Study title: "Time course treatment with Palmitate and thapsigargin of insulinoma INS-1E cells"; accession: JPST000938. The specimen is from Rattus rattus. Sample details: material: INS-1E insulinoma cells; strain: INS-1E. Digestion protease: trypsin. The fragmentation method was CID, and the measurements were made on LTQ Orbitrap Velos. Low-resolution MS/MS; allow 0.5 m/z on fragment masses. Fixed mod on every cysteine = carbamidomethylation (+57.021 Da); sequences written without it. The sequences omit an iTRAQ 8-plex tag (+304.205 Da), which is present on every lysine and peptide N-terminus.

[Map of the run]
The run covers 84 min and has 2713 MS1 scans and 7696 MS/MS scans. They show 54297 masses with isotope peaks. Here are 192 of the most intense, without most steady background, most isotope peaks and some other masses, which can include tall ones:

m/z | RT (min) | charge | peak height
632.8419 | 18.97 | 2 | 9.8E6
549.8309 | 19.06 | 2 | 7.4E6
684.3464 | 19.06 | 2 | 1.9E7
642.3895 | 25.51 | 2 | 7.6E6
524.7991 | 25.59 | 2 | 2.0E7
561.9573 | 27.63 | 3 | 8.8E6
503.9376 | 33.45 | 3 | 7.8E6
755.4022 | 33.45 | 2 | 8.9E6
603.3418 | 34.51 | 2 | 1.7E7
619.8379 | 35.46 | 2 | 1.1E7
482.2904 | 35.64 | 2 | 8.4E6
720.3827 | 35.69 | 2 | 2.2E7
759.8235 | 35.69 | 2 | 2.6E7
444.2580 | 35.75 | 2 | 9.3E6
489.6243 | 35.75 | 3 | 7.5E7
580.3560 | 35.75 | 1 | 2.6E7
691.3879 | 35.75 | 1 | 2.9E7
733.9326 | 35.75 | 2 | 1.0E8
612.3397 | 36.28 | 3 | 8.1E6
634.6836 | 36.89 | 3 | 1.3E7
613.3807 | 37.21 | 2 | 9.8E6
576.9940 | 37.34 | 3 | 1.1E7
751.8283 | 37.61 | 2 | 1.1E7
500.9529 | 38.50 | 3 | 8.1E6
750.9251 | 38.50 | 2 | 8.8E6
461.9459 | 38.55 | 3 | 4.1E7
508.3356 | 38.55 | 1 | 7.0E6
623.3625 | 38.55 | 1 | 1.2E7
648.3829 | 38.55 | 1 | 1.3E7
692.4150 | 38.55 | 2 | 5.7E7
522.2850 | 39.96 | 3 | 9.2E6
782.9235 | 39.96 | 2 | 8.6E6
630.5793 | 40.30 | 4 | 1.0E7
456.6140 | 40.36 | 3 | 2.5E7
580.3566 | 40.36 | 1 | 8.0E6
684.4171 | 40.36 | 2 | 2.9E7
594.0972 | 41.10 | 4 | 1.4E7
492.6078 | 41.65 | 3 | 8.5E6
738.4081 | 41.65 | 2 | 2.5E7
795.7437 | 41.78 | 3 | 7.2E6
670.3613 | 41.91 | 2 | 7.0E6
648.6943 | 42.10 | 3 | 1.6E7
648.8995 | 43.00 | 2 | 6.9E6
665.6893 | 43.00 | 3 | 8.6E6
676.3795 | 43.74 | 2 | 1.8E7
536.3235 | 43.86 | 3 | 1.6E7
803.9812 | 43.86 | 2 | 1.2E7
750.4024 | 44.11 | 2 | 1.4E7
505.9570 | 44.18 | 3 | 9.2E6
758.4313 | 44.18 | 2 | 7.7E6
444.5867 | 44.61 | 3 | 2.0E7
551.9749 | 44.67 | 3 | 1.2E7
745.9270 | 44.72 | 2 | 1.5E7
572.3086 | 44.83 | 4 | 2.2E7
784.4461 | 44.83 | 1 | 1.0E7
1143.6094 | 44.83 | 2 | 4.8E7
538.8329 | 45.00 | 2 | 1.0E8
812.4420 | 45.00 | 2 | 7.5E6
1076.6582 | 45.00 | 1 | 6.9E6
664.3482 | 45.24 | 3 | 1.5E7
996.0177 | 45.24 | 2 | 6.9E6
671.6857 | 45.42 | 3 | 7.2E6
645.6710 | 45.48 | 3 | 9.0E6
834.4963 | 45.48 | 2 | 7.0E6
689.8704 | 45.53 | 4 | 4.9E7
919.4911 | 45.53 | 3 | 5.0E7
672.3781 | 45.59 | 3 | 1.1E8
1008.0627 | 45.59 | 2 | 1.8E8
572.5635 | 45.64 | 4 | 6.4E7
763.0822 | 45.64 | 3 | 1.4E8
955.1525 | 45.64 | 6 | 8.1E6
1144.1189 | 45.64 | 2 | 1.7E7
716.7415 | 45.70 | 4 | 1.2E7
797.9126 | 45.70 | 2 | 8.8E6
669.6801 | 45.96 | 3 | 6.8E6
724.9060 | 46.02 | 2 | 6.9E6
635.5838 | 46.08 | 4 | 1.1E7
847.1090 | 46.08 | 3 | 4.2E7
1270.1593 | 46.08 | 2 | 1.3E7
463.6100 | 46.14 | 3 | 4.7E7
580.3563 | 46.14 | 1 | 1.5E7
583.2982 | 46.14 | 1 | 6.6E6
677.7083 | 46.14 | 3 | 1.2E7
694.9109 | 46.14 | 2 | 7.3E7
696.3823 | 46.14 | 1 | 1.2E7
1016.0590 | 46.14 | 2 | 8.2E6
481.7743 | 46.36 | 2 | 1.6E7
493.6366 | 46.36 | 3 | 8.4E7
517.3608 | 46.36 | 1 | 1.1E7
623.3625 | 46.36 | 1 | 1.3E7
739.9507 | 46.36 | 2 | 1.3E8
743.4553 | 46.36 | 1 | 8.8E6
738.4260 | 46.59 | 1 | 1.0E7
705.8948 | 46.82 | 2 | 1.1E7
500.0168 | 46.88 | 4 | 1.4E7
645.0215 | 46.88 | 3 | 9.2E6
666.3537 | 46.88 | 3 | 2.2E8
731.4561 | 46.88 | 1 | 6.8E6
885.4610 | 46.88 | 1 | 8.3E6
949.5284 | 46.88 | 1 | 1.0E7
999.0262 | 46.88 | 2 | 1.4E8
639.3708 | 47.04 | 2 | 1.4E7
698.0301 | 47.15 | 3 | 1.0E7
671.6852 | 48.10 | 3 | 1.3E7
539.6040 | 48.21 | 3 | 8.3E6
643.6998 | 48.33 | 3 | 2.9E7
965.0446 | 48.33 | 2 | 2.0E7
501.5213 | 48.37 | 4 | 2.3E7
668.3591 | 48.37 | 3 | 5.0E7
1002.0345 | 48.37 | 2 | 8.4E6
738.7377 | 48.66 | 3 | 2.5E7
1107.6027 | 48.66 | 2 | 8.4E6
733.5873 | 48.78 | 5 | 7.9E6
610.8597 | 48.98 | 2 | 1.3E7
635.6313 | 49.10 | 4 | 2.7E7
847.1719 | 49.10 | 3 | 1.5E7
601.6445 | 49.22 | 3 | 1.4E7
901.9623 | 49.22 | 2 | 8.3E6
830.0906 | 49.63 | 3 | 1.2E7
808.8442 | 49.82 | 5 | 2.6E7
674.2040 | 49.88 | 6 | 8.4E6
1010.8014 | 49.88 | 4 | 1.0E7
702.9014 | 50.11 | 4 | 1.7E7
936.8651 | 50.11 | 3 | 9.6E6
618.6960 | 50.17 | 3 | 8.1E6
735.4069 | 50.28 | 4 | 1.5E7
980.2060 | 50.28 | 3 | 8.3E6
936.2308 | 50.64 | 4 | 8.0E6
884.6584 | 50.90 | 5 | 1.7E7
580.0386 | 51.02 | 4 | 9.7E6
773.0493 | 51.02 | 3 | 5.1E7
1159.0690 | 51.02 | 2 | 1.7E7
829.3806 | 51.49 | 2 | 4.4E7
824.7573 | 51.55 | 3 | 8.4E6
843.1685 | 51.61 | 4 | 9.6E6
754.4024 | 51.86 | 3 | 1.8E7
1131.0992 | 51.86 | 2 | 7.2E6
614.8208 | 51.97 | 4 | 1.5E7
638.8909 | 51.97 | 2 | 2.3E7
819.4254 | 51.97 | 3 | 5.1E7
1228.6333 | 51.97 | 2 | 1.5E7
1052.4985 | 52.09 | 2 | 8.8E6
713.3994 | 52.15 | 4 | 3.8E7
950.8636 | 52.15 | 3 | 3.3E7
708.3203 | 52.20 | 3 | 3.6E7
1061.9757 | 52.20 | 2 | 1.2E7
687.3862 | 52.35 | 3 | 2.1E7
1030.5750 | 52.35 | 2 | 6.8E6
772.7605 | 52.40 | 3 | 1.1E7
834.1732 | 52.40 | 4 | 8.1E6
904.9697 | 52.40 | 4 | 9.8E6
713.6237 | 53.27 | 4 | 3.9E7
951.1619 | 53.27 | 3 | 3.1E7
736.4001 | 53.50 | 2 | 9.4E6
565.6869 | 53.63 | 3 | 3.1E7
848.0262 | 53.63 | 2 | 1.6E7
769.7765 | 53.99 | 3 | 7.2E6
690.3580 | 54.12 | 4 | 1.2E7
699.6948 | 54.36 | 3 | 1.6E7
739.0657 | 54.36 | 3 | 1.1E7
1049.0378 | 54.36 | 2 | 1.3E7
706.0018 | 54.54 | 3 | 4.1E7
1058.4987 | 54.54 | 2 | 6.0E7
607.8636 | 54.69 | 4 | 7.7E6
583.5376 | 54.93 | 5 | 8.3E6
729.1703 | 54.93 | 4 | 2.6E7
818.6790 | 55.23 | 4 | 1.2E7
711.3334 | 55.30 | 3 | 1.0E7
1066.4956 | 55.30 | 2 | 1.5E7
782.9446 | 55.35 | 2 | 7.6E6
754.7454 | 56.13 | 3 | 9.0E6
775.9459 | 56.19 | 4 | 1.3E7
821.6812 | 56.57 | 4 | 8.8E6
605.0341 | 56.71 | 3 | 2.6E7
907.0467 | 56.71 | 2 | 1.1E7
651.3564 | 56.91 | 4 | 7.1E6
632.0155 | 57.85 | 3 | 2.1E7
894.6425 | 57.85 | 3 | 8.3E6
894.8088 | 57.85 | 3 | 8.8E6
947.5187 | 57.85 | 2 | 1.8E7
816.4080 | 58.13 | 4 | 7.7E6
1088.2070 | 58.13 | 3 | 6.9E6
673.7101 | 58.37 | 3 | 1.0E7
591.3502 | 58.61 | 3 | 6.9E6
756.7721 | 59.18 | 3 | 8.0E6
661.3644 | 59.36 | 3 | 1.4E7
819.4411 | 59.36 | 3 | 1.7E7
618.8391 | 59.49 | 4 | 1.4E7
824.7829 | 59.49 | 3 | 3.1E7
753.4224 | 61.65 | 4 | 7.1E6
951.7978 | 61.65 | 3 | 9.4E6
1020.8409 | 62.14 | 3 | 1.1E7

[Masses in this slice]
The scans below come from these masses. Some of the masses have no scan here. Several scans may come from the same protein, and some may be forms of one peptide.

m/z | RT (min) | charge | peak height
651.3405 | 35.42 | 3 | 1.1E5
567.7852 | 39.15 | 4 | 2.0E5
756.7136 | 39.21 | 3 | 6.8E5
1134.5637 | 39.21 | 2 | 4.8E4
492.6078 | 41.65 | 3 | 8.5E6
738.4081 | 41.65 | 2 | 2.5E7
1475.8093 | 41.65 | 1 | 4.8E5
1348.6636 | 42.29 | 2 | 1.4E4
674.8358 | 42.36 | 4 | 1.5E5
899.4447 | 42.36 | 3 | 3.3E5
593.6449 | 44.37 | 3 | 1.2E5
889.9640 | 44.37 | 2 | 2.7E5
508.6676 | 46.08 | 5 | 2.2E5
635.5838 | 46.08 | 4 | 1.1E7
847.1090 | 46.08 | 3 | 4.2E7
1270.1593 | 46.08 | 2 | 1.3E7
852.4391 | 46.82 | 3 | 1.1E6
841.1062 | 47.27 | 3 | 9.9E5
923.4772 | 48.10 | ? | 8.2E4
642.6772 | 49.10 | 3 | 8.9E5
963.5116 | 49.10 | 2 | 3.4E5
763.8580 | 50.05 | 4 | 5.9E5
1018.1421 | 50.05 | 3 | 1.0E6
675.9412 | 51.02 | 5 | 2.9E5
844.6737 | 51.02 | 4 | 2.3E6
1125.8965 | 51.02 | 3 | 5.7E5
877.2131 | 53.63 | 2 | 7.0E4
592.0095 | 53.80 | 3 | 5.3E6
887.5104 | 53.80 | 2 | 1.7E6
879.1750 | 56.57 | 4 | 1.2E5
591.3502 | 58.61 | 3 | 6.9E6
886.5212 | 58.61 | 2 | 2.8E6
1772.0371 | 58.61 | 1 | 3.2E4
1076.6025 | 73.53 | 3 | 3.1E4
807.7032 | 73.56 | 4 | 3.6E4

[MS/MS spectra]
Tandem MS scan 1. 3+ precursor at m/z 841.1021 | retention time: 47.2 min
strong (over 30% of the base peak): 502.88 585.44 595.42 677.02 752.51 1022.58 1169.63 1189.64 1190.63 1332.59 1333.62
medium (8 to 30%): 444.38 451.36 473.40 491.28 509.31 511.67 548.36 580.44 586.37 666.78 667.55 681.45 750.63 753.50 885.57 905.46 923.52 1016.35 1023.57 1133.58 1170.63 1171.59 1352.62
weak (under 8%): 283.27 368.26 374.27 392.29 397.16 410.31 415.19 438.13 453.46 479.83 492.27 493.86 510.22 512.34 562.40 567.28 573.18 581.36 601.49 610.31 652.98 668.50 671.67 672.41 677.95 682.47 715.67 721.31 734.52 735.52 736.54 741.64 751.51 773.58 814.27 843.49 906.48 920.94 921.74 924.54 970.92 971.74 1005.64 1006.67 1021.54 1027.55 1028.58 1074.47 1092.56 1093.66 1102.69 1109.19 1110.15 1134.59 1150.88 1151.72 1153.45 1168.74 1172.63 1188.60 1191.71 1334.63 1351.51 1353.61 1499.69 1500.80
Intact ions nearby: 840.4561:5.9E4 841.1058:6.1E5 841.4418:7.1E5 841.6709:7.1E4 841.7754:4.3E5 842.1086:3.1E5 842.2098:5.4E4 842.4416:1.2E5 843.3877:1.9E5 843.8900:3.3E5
Ion assignments: no assignments
Best candidate: unassigned

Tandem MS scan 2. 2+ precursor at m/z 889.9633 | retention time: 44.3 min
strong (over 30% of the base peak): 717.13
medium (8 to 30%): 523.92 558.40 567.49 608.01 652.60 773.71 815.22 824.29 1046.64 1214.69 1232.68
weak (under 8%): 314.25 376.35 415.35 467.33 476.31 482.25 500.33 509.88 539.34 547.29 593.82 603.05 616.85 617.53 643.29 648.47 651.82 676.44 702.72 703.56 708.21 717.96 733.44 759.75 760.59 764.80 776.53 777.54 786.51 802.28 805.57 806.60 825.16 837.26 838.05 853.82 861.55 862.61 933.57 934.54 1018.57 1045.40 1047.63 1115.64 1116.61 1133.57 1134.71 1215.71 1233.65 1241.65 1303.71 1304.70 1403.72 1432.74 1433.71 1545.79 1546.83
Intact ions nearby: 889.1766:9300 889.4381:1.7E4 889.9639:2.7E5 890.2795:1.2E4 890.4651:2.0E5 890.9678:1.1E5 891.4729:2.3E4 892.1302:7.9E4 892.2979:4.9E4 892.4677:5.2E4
Ion assignments:
476.31 → y4
547.29 → y5 +A
376.35 → b1 +A
539.34 → b2 +Y
676.44 → b3 +H
805.57 → b4 +E
933.57 → b5 +Q
1046.64 → b6 +L
523.92 → b6++
1133.57 → b7 +S
567.49 → b7++
1232.68 → b8 +V
616.85 → b8++
1303.71 → b9 +A
652.60 → b9++
1432.74 → b10 +E
717.13 → b10++
1545.79 → b11 +I
773.71 → b11++
824.29 → b12++ +T
1115.64 → b7-H2O
558.40 → b7-H2O++
1214.69 → b8-H2O
608.01 → b8-H2O++
815.22 → b12-H2O++
777.54 → a4
806.60 → b4 13C
934.54 → b5 13C
1047.63 → b6 13C
1134.71 → b7 13C
1233.65 → b8 13C
1304.70 → b9 13C
1433.71 → b10 13C
1546.83 → b11 13C
Best candidate: AYHEQLSVAEITN (prob. 99%)

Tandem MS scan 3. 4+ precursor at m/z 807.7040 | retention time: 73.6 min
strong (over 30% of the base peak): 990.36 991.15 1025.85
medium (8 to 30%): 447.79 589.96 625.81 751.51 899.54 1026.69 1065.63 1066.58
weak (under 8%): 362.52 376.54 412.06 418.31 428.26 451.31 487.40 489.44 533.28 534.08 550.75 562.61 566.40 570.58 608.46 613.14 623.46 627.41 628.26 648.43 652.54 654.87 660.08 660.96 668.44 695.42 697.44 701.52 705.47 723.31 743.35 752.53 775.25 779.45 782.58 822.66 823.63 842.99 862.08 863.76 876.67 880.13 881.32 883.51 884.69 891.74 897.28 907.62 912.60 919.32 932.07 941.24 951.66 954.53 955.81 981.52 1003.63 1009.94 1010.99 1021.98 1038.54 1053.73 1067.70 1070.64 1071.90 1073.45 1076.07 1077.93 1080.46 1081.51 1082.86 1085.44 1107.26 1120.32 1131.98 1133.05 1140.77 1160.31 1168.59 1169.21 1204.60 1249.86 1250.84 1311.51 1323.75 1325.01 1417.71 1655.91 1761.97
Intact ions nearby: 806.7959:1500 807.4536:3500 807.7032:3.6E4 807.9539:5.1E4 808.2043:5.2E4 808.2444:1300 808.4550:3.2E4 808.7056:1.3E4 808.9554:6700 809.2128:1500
Ion assignments:
451.31 → y1 +K
697.44 → y3 +VM(ox)
954.53 → y5 +QE
1323.75 → y10
990.36 → y16++
418.31 → b1 +L
489.44 → b2 +A
652.54 → b3 +Y
751.51 → b4 +V
822.66 → b5 +A
1065.63 → b8 +AGD
589.96 → b9++ +L
625.81 → b10++ +A
1025.85 → y17++ or y6
752.53 → b4 13C
1066.58 → b8 13C
Best candidate: LAYVAAGDLAPINAFIGGLAAQEVM(ox)K (prob. 99%)

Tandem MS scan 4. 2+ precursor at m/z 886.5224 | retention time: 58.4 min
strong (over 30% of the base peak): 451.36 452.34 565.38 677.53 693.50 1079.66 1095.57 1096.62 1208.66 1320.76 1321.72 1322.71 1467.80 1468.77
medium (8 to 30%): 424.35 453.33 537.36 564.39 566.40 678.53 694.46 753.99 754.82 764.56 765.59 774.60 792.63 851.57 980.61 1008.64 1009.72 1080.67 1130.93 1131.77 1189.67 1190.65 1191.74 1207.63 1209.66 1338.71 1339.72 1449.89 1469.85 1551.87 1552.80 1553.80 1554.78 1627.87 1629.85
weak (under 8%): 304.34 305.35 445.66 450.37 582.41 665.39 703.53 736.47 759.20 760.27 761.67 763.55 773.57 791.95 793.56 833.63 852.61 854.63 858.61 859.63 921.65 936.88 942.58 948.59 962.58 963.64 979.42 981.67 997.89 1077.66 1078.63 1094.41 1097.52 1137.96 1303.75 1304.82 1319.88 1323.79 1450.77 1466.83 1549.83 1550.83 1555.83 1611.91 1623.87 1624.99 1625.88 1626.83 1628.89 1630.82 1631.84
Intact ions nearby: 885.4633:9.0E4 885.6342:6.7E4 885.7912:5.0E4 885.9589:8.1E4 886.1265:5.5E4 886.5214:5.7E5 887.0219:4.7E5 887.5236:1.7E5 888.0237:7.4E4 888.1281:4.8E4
Ion assignments:
451.36 → y1 +K
564.39 → y2 +L
677.53 → y3 +L
792.63 → y4 +D
921.65 → y5 +E
1008.64 → y6 +S
1079.66 → y7 +A
1207.63 → y8 +Q
1320.76 → y9 +I
452.34 → b1 +F
565.38 → b2 +I
693.50 → b3 +Q
764.56 → b4 +A
851.57 → b5 +S
980.61 → b6 +E
1095.57 → b7 +D
1208.66 → b8 +L
1321.72 → b9 +L
774.60 → y4-H2O
1189.67 → y8-H2O
833.63 → b5-H2O
962.58 → b6-H2O
1077.66 → b7-H2O
1078.63 → b7-NH3
1190.65 → b8-H2O
424.35 → a1
537.36 → a2
665.39 → a3
736.47 → a4
453.33 → b1 13C
566.40 → b2 13C
678.53 → y3 13C
694.46 → b3 13C
765.59 → b4 13C
793.56 → y4 13C
852.61 → b5 13C
981.67 → b6 13C
1009.72 → y6 13C
1080.67 → y7 13C
1096.62 → b7 13C
1191.74 → b8-H2O 13C
1209.66 → b8 13C
1322.71 → b9 13C
Best candidate: FIQASEDLLK (prob. 99%)

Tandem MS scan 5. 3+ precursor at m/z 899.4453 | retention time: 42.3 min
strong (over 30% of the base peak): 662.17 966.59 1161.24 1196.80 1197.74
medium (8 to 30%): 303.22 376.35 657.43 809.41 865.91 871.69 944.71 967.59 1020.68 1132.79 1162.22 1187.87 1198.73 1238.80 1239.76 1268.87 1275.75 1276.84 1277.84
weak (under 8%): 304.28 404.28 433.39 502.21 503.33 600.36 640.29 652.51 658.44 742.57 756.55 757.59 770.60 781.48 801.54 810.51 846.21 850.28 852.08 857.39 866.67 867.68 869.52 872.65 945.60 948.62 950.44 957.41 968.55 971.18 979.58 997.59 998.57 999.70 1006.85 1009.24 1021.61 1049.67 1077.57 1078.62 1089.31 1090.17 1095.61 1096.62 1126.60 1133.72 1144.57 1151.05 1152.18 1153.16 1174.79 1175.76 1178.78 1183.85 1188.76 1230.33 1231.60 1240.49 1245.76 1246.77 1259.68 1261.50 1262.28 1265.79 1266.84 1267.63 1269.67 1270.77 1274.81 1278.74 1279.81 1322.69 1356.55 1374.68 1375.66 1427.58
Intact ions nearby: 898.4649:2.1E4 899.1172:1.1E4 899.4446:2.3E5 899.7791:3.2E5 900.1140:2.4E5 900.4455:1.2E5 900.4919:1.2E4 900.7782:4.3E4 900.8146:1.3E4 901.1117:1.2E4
Ion assignments:
303.22 → y2 +QR
503.33 → y4 +AE
600.36 → y5 +P
657.43 → y6 +G
869.52 → y8 +LV
966.59 → y9 +P
1095.61 → y10 +E
1322.69 → y12 +AR
662.17 → y12++
944.71 → y17++
1009.24 → y18++ +E
1132.79 → y20++ +SC
1161.24 → y21++ +G
376.35 → b1 +A
433.39 → b2 +G
809.41 → b5 +SCE
997.59 → b7 +TS
1144.57 → b8 +F
1245.76 → b9 +T
1374.68 → b10 +E
801.54 → b12++ +AR
865.91 → b13++ +E
1020.68 → b16++ +PLV
948.62 → y9-H2O
1077.57 → y10-H2O
1078.62 → y10-NH3
1126.60 → b8-H2O
658.44 → y6 13C
810.51 → b5 13C
967.59 → y9 13C
1096.62 → y10 13C
1246.77 → b9 13C
1375.66 → b10 13C
Best candidate: AGSCETSFTEAREPLVGPAEQR (prob. 99%)

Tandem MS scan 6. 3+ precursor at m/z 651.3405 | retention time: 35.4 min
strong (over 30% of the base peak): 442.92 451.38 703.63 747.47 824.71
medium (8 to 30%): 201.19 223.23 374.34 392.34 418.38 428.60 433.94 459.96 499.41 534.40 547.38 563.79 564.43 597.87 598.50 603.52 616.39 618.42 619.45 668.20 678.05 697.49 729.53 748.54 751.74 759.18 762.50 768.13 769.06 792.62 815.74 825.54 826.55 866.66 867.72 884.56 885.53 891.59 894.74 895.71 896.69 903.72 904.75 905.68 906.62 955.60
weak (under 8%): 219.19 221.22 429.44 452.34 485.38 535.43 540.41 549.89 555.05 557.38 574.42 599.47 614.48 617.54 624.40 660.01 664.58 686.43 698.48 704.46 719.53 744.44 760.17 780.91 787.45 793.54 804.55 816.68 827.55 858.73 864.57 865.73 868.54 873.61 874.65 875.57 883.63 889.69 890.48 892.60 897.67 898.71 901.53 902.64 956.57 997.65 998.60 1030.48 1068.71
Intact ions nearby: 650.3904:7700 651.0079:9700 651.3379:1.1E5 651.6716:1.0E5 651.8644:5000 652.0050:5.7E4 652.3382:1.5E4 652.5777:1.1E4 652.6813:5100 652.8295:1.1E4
Ion assignments:
451.38 → y1 +K
598.50 → y2 +M(ox)
697.49 → y3 +V
826.55 → y4 +E
955.60 → y5 +E
1068.71 → y6 +L
603.52 → y7++ +H
668.20 → y8++ +E
392.34 → b1 +S
618.42 → b3 +PE
747.47 → b4 +E
884.56 → b5 +H
442.92 → b5++
997.65 → b6 +L
499.41 → b6++
563.79 → b7++ +E
678.05 → b9++ +EV
751.74 → b10++ +M(ox)
729.53 → b4-H2O
433.94 → b5-H2O++
452.34 → y1 13C
599.47 → y2 13C
698.48 → y3 13C
748.54 → b4 13C
827.55 → y4 13C
885.53 → b5 13C
956.57 → y5 13C
Best candidate: SPEEHLEEVM(ox)K (prob. 90%)

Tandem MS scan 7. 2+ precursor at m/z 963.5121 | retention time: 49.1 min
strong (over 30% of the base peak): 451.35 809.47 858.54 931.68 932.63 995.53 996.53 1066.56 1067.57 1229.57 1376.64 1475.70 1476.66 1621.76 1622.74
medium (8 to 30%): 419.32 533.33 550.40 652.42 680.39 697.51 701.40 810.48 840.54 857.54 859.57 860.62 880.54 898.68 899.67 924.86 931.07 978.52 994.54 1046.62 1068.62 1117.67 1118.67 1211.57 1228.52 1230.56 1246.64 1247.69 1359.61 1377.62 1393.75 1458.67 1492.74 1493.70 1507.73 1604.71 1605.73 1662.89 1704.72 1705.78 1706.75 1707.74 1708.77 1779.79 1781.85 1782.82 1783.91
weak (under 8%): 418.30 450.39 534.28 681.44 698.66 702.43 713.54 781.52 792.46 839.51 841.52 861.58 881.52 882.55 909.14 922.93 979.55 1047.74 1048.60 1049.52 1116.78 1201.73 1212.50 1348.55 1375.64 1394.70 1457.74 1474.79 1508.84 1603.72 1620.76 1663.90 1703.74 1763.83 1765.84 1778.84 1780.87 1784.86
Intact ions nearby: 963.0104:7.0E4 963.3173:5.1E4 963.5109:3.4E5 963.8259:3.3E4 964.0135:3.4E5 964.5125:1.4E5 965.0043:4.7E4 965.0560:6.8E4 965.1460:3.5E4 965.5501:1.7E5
Ion assignments:
451.35 → y1 +K
550.40 → y2 +V
697.51 → y3 +F
860.62 → y4 +Y
931.68 → y5 +A
1046.62 → y6 +D
1117.67 → y7 +A
1246.64 → y8 +E
1393.75 → y9 +F
1507.73 → y10 +N
419.32 → b1 +N
533.33 → b2 +N
680.39 → b3 +F
809.47 → b4 +E
880.54 → b5 +A
995.53 → b6 +D
1066.56 → b7 +A
1229.57 → b8 +Y
1376.64 → b9 +F
1475.70 → b10 +V
792.46 → b4-NH3
978.52 → b6-NH3
1049.52 → b7-NH3
1211.57 → b8-H2O
1359.61 → b9-NH3
1457.74 → b10-H2O
1458.67 → b10-NH3
652.42 → a3
781.52 → a4
534.28 → b2 13C
681.44 → b3 13C
698.66 → y3 13C
810.48 → b4 13C
861.58 → y4 13C
881.52 → b5 13C
932.63 → y5 13C
979.55 → b6-NH3 13C
996.53 → b6 13C
1047.74 → y6 13C
1118.67 → y7 13C
1230.56 → b8 13C
1247.69 → y8 13C
1377.62 → b9 13C
1394.70 → y9 13C
1476.66 → b10 13C
1508.84 → y10 13C
Best candidate: NNFEADAYFVK (prob. 99%)

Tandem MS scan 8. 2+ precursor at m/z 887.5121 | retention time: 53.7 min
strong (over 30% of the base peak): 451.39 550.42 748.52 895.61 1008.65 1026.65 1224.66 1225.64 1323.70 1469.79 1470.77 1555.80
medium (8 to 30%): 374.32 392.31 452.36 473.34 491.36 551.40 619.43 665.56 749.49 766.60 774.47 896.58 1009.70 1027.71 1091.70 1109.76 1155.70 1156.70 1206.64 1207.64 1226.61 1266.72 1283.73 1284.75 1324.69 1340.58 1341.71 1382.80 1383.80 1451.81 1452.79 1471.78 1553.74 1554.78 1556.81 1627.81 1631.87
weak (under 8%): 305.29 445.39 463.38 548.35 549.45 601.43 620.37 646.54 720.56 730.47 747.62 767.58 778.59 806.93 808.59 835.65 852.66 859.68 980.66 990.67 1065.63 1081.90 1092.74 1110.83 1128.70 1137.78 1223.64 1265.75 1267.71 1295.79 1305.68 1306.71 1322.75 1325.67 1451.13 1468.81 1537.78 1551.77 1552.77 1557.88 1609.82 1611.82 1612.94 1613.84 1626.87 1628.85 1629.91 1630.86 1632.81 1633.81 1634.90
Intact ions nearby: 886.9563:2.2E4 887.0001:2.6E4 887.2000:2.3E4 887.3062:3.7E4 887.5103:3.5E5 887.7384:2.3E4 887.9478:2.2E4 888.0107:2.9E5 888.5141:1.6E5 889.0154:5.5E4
Ion assignments:
451.39 → y1 +K
550.42 → y2 +V
665.56 → y3 +D
766.60 → y4 +T
1026.65 → y6 +FL
1155.70 → y7 +E
1283.73 → y8 +Q
1382.80 → y9 +V
392.31 → b1 +S
491.36 → b2 +V
619.43 → b3 +Q
748.52 → b4 +E
895.61 → b5 +F
1008.65 → b6 +L
1109.76 → b7 +T
1224.66 → b8 +D
1323.70 → b9 +V
1137.78 → y7-H2O
1265.75 → y8-H2O
1266.72 → y8-NH3
473.34 → b2-H2O
601.43 → b3-H2O
730.47 → b4-H2O
990.67 → b6-H2O
1091.70 → b7-H2O
1206.64 → b8-H2O
1305.68 → b9-H2O
463.38 → a2
720.56 → a4
980.66 → a6
1295.79 → a9
452.36 → y1 13C
551.40 → y2 13C
620.37 → b3 13C
767.58 → y4 13C
896.58 → b5 13C
1009.70 → b6 13C
1027.71 → y6 13C
1110.83 → b7 13C
1156.70 → y7 13C
1225.64 → b8 13C
1267.71 → y8-NH3 13C
1284.75 → y8 13C
1324.69 → b9 13C
1383.80 → y9 13C
Best candidate: SVQEFLTDVK (prob. 99%)

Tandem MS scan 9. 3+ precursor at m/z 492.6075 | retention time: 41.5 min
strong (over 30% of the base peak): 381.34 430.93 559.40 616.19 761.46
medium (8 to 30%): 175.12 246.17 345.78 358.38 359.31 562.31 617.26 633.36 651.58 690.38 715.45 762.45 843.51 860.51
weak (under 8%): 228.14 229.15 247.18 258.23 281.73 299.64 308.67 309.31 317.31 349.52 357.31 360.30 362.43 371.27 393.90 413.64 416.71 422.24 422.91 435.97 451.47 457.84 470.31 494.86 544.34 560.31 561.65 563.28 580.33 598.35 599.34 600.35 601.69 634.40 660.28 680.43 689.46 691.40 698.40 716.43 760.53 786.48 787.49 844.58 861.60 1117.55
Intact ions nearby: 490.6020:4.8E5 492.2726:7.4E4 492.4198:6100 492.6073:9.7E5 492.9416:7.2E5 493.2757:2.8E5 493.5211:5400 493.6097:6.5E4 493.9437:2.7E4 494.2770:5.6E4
Ion assignments:
175.12 → y1 +R
246.17 → y2 +A
359.31 → y3 +L
308.67 → y5++ +QE
715.45 → y6 +V
358.38 → y6++
786.48 → y7 +A
393.90 → y7++
843.51 → y8 +G
457.84 → y9++ +A
562.31 → b3 +GEA
633.36 → b4 +A
690.38 → b5 +G
345.78 → b5++
761.46 → b6 +A
381.34 → b6++
860.51 → b7 +V
430.93 → b7++
1117.55 → b9 +QE
559.40 → b9++
651.58 → b11++ +LA
228.14 → y2-H2O
470.31 → y4-H2O
598.35 → y5-H2O
599.34 → y5-NH3
616.19 → b10++ or y5
360.30 → y3 13C
563.28 → b3 13C
600.35 → y5-NH3 13C
634.40 → b4 13C
691.40 → b5 13C
716.43 → y6 13C
762.45 → b6 13C
787.49 → y7 13C
844.58 → y8 13C
861.60 → b7 13C
Best candidate: GEAAGAVQELAR (prob. 99%)

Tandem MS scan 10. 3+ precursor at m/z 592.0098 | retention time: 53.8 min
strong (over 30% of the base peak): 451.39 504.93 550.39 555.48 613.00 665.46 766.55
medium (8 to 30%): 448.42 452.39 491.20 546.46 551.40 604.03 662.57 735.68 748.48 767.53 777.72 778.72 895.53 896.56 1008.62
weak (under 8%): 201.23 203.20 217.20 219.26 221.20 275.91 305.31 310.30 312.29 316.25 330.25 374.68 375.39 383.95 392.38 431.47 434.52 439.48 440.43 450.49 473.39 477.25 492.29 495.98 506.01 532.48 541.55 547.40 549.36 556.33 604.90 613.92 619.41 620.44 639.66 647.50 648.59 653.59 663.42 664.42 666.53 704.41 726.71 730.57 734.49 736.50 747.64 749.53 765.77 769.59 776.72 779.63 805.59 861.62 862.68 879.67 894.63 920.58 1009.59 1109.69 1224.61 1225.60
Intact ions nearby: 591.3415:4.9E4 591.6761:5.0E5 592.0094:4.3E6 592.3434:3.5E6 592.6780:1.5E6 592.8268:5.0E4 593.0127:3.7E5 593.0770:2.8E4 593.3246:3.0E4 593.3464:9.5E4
The same neutral mass as scan 8, in a different charge state and at about the same time. The peaks in common include that scan's b5, b6, b7, b8, y1, y2, y3 and y4.
Ion assignments:
451.39 → y1 +K
550.39 → y2 +V
275.91 → y2++
665.46 → y3 +D
766.55 → y4 +T
383.95 → y4++
879.67 → y5 +L
392.38 → b1 +S
619.41 → b3 +VQ
748.48 → b4 +E
895.53 → b5 +F
448.42 → b5++
1008.62 → b6 +L
504.93 → b6++
1109.69 → b7 +T
555.48 → b7++
1224.61 → b8 +D
613.00 → b8++
662.57 → b9++ +V
532.48 → y2-H2O
861.62 → y5-H2O
431.47 → y5-H2O++
473.39 → b2-H2O
546.46 → b7-H2O++
604.03 → b8-H2O++
653.59 → b9-H2O++
452.39 → y1 13C
551.40 → y2 13C
620.44 → b3 13C
666.53 → y3 13C
767.53 → y4 13C
862.68 → y5-H2O 13C
896.56 → b5 13C
1225.60 → b8 13C
Best candidate: SVQEFLTDVK (prob. 99%)

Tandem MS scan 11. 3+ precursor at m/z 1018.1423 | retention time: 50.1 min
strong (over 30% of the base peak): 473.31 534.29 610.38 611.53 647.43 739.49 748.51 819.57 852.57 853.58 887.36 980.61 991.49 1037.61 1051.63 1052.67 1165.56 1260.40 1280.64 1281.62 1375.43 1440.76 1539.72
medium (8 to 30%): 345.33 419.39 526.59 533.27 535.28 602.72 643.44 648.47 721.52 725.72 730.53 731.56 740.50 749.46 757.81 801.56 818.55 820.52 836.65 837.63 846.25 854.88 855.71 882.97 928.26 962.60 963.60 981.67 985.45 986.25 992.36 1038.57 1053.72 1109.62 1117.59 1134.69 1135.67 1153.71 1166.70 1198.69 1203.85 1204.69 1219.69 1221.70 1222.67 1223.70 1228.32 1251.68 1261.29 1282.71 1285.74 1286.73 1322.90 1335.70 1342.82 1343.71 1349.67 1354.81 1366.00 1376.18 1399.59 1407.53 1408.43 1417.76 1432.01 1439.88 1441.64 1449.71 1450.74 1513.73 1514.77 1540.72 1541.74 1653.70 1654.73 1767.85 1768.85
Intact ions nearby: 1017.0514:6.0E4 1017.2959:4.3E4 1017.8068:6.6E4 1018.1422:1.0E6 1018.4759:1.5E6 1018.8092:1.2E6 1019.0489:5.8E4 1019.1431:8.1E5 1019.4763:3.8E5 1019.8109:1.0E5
Ion assignments:
345.33 → y3 +AVR
473.31 → y4 +Q
610.38 → y5 +H
739.49 → y6 +E
852.57 → y7 +L
980.61 → y8 +Q
1051.63 → y9 +A
526.59 → y9++
1198.69 → y10 +M(ox)
1285.74 → y11 +S
643.44 → y11++
1513.73 → y13 +NN
887.36 → y15++ +CV
1117.59 → y18++ +W(diox)QD
1203.85 → y20++ +TA
1260.40 → y21++ +I
419.39 → b1 +N
534.29 → b2 +D
647.43 → b3 +I
748.51 → b4 +T
819.57 → b5 +A
1037.61 → b6 +W(diox)
1165.56 → b7 +Q
1280.64 → b8 +D
1440.76 → b9 +C
1539.72 → b10 +V
1767.85 → b12 +NN
928.26 → b13++ +S
1354.81 → b20++
1439.88 → b22++ +AV
962.60 → y8-H2O
963.60 → y8-NH3
801.56 → b5-H2O
818.55 → b11-H2O++
535.28 → b2 13C
611.53 → y5 13C
648.47 → b3 13C
740.50 → y6 13C
749.46 → b4 13C
820.52 → b5 13C
853.58 → y7 13C
981.67 → y8 13C
1038.57 → b6 13C
1052.67 → y9 13C
1166.70 → b7 13C
1281.62 → b8 13C
1286.73 → y11 13C
1441.64 → b9 13C
1514.77 → y13 13C
1540.72 → b10 13C
1768.85 → b12 13C
Best candidate: NDITAW(diox)QDCVNNSM(ox)AQLEHQAVR (prob. 90%)

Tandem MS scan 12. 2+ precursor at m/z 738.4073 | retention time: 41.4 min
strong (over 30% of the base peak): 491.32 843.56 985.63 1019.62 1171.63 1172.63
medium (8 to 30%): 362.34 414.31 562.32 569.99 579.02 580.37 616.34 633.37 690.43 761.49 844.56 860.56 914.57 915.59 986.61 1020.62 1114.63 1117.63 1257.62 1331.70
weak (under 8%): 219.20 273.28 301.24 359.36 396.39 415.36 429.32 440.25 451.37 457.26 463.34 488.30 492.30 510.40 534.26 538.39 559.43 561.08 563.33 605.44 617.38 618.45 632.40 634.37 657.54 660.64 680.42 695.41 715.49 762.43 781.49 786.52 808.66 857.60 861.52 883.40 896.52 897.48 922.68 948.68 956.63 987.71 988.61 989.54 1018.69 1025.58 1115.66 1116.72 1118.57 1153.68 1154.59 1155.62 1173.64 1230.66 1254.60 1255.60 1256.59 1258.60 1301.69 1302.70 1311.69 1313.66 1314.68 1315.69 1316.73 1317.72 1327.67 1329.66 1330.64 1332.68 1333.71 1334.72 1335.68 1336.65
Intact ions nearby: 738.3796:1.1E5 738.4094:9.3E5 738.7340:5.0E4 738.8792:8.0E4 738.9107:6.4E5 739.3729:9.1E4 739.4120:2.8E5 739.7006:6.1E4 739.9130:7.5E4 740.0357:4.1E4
The same neutral mass as scan 9, in a different charge state and at about the same time. The peaks in common include scan 9's b5, b6, b7, b9, y3, y6, y7 and y8.
Ion assignments:
359.36 → y3 +LAR
488.30 → y4 +E
616.34 → y5 +Q
715.49 → y6 +V
786.52 → y7 +A
843.56 → y8 +G
914.57 → y9 +A
985.63 → y10 +A
1114.63 → y11 +E
362.34 → b1 +G
491.32 → b2 +E
562.32 → b3 +A
633.37 → b4 +A
690.43 → b5 +G
761.49 → b6 +A
860.56 → b7 +V
988.61 → b8 +Q
1117.63 → b9 +E
1230.66 → b10 +L
1301.69 → b11 +A
896.52 → y9-H2O
463.34 → a2
605.44 → a4
492.30 → b2 13C
563.33 → b3 13C
617.38 → y5 13C
634.37 → b4 13C
762.43 → b6 13C
844.56 → y8 13C
861.52 → b7 13C
915.59 → y9 13C
986.61 → y10 13C
989.54 → b8 13C
1115.66 → y11 13C
1118.57 → b9 13C
Best candidate: GEAAGAVQELAR (prob. 99%)

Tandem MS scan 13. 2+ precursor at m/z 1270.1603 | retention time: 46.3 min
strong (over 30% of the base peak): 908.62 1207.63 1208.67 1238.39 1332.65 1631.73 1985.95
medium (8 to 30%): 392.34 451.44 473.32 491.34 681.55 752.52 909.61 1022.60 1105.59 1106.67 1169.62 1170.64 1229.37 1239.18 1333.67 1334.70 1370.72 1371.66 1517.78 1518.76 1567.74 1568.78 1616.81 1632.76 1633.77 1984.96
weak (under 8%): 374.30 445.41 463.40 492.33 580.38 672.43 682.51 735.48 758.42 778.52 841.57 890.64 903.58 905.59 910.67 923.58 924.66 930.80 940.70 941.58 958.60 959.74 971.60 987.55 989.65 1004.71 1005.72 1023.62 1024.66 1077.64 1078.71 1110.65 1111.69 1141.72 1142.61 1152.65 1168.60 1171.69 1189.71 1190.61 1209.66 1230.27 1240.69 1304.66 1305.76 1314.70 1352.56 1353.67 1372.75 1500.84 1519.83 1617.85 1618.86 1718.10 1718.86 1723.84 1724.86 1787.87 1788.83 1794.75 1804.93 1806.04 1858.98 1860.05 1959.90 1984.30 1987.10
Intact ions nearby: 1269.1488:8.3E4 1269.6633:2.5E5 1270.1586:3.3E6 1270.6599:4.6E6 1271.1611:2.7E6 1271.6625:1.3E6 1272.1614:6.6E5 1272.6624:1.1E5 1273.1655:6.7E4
Ion assignments:
451.44 → y1 +K
580.38 → y2 +E
681.55 → y3 +T
752.52 → y4 +A
908.62 → y6 +GV
1110.65 → y8 +SD
1207.63 → y9 +P
1370.72 → y10 +Y
1517.78 → y11 +F
1616.81 → y12 +V
1804.93 → y14 +ST
392.34 → b1 +S
491.34 → b2 +V
923.58 → b6
1022.60 → b7 +V
1169.62 → b8 +F
1332.65 → b9 +Y
1631.73 → b12 +PSD
1858.98 → b15 +GVA
1959.90 → b16 +T
1189.71 → y9-H2O
1353.67 → y10-NH3
1500.84 → y11-NH3
473.32 → b2-H2O
905.59 → b6-H2O
1314.70 → b9-H2O
463.40 → a2
1141.72 → a8
1304.66 → a9
492.33 → b2 13C
682.51 → y3 13C
909.61 → y6 13C
924.66 → b6 13C
1111.69 → y8 13C
1170.64 → b8 13C
1208.67 → y9 13C
1333.67 → b9 13C
1371.66 → y10 13C
1518.76 → y11 13C
1617.85 → y12 13C
1632.76 → b12 13C
1806.04 → y14 13C
Best candidate: SVPM(ox)STVFYPSDGVATEK (prob. 99%)

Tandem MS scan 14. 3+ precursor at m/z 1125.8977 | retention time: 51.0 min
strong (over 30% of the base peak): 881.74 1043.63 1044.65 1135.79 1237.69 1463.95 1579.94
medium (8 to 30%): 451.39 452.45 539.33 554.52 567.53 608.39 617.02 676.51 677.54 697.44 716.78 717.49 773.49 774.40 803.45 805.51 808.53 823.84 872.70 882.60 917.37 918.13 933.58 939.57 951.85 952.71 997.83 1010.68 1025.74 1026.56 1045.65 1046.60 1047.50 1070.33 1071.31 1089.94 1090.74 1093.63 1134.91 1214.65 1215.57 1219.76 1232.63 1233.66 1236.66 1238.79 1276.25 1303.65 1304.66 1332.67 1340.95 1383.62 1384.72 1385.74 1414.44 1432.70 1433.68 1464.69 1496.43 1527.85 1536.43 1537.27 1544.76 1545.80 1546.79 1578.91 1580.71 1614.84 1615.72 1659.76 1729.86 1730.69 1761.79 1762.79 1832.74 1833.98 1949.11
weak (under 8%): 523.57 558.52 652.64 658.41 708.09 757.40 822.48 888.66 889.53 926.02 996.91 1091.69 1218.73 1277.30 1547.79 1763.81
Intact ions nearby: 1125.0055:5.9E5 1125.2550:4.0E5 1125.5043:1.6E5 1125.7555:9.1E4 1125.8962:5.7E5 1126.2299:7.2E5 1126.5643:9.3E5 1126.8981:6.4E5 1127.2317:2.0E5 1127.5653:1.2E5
Relative to scan 2, this peptide measures about 1596.76 Da heavier. Recurring here: that scan's b8, b8++, b9, b9++, b10, b11, b11++ and b12++.
Ion assignments:
451.39 → y1 +K
697.44 → y3 +M(ox)V
939.57 → y5 +NQ
1010.68 → y6 +A
554.52 → y7++ +P
1236.66 → y8 +E
1383.62 → y9 +F
1614.84 → y11 +AC
1729.86 → y12 +N(deam)
539.33 → b2 +AY
676.51 → b3 +H
805.51 → b4 +E
933.58 → b5 +Q
567.53 → b7++ +LS
1232.63 → b8 +V
617.02 → b8++
1303.65 → b9 +A
652.64 → b9++
1432.70 → b10 +E
1545.80 → b11 +I
773.49 → b11++
823.84 → b12++ +T
881.74 → b13++ +N(deam)
996.91 → b15++ +AC
1276.25 → b20++
808.53 → y4-NH3
1218.73 → y8-H2O
658.41 → b3-H2O
1214.65 → b8-H2O
1527.85 → b11-H2O
872.70 → b13-H2O++
452.45 → y1 13C
1215.57 → b8-H2O 13C
1546.79 → b11 13C
1730.69 → y12 13C
Best candidate: AYHEQLSVAEITN(deam)ACFEPANQM(ox)VK (prob. 98%)

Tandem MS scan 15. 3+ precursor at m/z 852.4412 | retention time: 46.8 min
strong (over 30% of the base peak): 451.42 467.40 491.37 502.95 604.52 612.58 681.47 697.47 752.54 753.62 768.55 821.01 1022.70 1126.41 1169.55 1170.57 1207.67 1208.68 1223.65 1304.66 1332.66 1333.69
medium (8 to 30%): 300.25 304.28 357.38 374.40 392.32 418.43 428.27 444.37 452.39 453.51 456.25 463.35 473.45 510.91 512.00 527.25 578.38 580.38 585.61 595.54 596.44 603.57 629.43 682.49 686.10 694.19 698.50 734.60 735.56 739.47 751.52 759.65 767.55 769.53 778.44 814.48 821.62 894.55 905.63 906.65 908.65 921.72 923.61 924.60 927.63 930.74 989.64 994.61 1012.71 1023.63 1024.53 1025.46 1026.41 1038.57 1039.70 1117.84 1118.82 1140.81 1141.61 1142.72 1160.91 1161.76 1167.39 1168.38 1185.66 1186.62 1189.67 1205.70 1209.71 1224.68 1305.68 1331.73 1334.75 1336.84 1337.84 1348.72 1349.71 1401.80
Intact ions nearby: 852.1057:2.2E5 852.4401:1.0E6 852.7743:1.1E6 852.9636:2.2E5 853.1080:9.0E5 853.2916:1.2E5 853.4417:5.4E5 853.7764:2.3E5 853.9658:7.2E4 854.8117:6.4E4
Ion assignments: no assignments
Best candidate: no reliable match

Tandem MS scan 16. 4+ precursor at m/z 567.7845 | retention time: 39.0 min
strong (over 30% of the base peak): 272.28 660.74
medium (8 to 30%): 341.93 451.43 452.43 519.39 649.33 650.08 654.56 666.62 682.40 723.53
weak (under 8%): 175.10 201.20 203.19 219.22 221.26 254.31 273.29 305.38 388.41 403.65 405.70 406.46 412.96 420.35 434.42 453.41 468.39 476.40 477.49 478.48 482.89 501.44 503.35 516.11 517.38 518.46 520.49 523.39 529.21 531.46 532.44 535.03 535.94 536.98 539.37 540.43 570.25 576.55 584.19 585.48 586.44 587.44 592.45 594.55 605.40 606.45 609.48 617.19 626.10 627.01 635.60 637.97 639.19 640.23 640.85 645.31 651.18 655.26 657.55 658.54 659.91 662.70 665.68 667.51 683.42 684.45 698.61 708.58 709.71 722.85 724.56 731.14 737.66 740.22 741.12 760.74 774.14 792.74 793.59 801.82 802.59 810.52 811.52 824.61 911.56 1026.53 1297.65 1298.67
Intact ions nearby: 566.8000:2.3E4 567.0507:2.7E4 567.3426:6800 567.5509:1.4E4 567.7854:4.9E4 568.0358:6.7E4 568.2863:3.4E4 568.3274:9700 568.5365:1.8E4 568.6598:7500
Ion assignments:
175.10 → y1 +R
272.28 → y2 +P
477.49 → y8++
722.85 → y12++
584.19 → y15+++ +FGT
519.39 → b2 +TL
666.62 → b3 +F
723.53 → b4 +G
594.55 → b8++
468.39 → y8-H2O++
649.33 → y11++ or b9-H2O++
520.49 → b2 13C
667.51 → b3 13C
724.56 → b4 13C
Best candidate: TLFGTM(ox)DTQPPRSEDPR (prob. 99%)

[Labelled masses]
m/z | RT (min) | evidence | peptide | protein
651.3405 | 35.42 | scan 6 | SPEEHLEEVM(ox)K | Baz1b
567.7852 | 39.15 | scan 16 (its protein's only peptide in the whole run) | TLFGTM(ox)DTQPPRSEDPR | Slc35g2 (rests on one peptide)
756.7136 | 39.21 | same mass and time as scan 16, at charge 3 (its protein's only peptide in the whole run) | TLFGTM(ox)DTQPPRSEDPR | Slc35g2 (rests on one peptide)
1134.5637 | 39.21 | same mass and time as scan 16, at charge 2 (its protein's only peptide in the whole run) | TLFGTM(ox)DTQPPRSEDPR | Slc35g2 (rests on one peptide)
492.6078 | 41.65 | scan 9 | GEAAGAVQELAR | Pcsk1n
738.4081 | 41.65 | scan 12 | GEAAGAVQELAR | Pcsk1n
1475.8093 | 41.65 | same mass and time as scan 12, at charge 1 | GEAAGAVQELAR | Pcsk1n
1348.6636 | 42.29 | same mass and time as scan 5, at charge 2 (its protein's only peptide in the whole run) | AGSCETSFTEAREPLVGPAEQR | Syndig1l (rests on one peptide)
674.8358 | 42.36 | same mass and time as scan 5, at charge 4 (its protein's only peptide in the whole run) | AGSCETSFTEAREPLVGPAEQR | Syndig1l (rests on one peptide)
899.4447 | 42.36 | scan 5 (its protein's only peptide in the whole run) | AGSCETSFTEAREPLVGPAEQR | Syndig1l (rests on one peptide)
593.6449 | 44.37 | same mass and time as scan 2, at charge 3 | AYHEQLSVAEITN | Tuba1a (or a close relative)
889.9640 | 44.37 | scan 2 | AYHEQLSVAEITN | Tuba1a (or a close relative)
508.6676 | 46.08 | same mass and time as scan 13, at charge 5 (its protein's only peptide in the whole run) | SVPM(ox)STVFYPSDGVATEK | Tkt (rests on one peptide)
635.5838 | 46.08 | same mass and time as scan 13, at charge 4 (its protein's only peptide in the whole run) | SVPM(ox)STVFYPSDGVATEK | Tkt (rests on one peptide)
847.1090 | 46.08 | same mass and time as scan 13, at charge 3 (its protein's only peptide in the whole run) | SVPM(ox)STVFYPSDGVATEK | Tkt (rests on one peptide)
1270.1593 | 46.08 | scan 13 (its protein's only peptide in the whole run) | SVPM(ox)STVFYPSDGVATEK | Tkt (rests on one peptide)
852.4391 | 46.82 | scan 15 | unlabelled | -
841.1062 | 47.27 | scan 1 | unlabelled | -
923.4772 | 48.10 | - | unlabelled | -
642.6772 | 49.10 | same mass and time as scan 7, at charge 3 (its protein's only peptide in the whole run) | NNFEADAYFVK | Itfg1 (rests on one peptide)
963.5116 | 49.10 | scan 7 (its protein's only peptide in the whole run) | NNFEADAYFVK | Itfg1 (rests on one peptide)
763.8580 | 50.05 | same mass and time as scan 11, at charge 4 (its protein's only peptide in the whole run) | NDITAW(diox)QDCVNNSM(ox)AQLEHQAVR | Bcas2 (rests on one peptide)
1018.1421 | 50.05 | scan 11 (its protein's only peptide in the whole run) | NDITAW(diox)QDCVNNSM(ox)AQLEHQAVR | Bcas2 (rests on one peptide)
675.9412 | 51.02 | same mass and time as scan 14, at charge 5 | AYHEQLSVAEITN(deam)ACFEPANQM(ox)VK | Tuba1a (or a close relative)
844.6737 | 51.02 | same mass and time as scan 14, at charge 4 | AYHEQLSVAEITN(deam)ACFEPANQM(ox)VK | Tuba1a (or a close relative)
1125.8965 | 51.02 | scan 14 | AYHEQLSVAEITN(deam)ACFEPANQM(ox)VK | Tuba1a (or a close relative)
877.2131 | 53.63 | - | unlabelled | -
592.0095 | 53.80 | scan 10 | SVQEFLTDVK | Baz1b
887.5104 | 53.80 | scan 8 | SVQEFLTDVK | Baz1b
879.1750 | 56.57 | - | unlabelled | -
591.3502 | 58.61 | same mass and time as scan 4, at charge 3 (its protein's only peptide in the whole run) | FIQASEDLLK | Nme1 (rests on one peptide)
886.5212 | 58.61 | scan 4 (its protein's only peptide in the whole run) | FIQASEDLLK | Nme1 (rests on one peptide)
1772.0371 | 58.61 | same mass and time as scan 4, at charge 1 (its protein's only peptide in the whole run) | FIQASEDLLK | Nme1 (rests on one peptide)
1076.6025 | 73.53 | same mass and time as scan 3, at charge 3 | LAYVAAGDLAPINAFIGGLAAQEVM(ox)K | Uba1
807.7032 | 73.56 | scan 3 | LAYVAAGDLAPINAFIGGLAAQEVM(ox)K | Uba1

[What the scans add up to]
- Scans 2 and 14: 2 peptides of Tubulin alpha-1A chain (Tuba1a, P68370, Rattus norvegicus). These scans cover residues 281-304 of its 451 residues. Each could also come from a close relative.
- Scans 6, 8 and 10: 2 peptides of Tyrosine-protein kinase BAZ1B (Baz1b, A6J0E2, Rattus norvegicus). These scans cover residues 360-370 and 1393-1402 of its 1476 residues.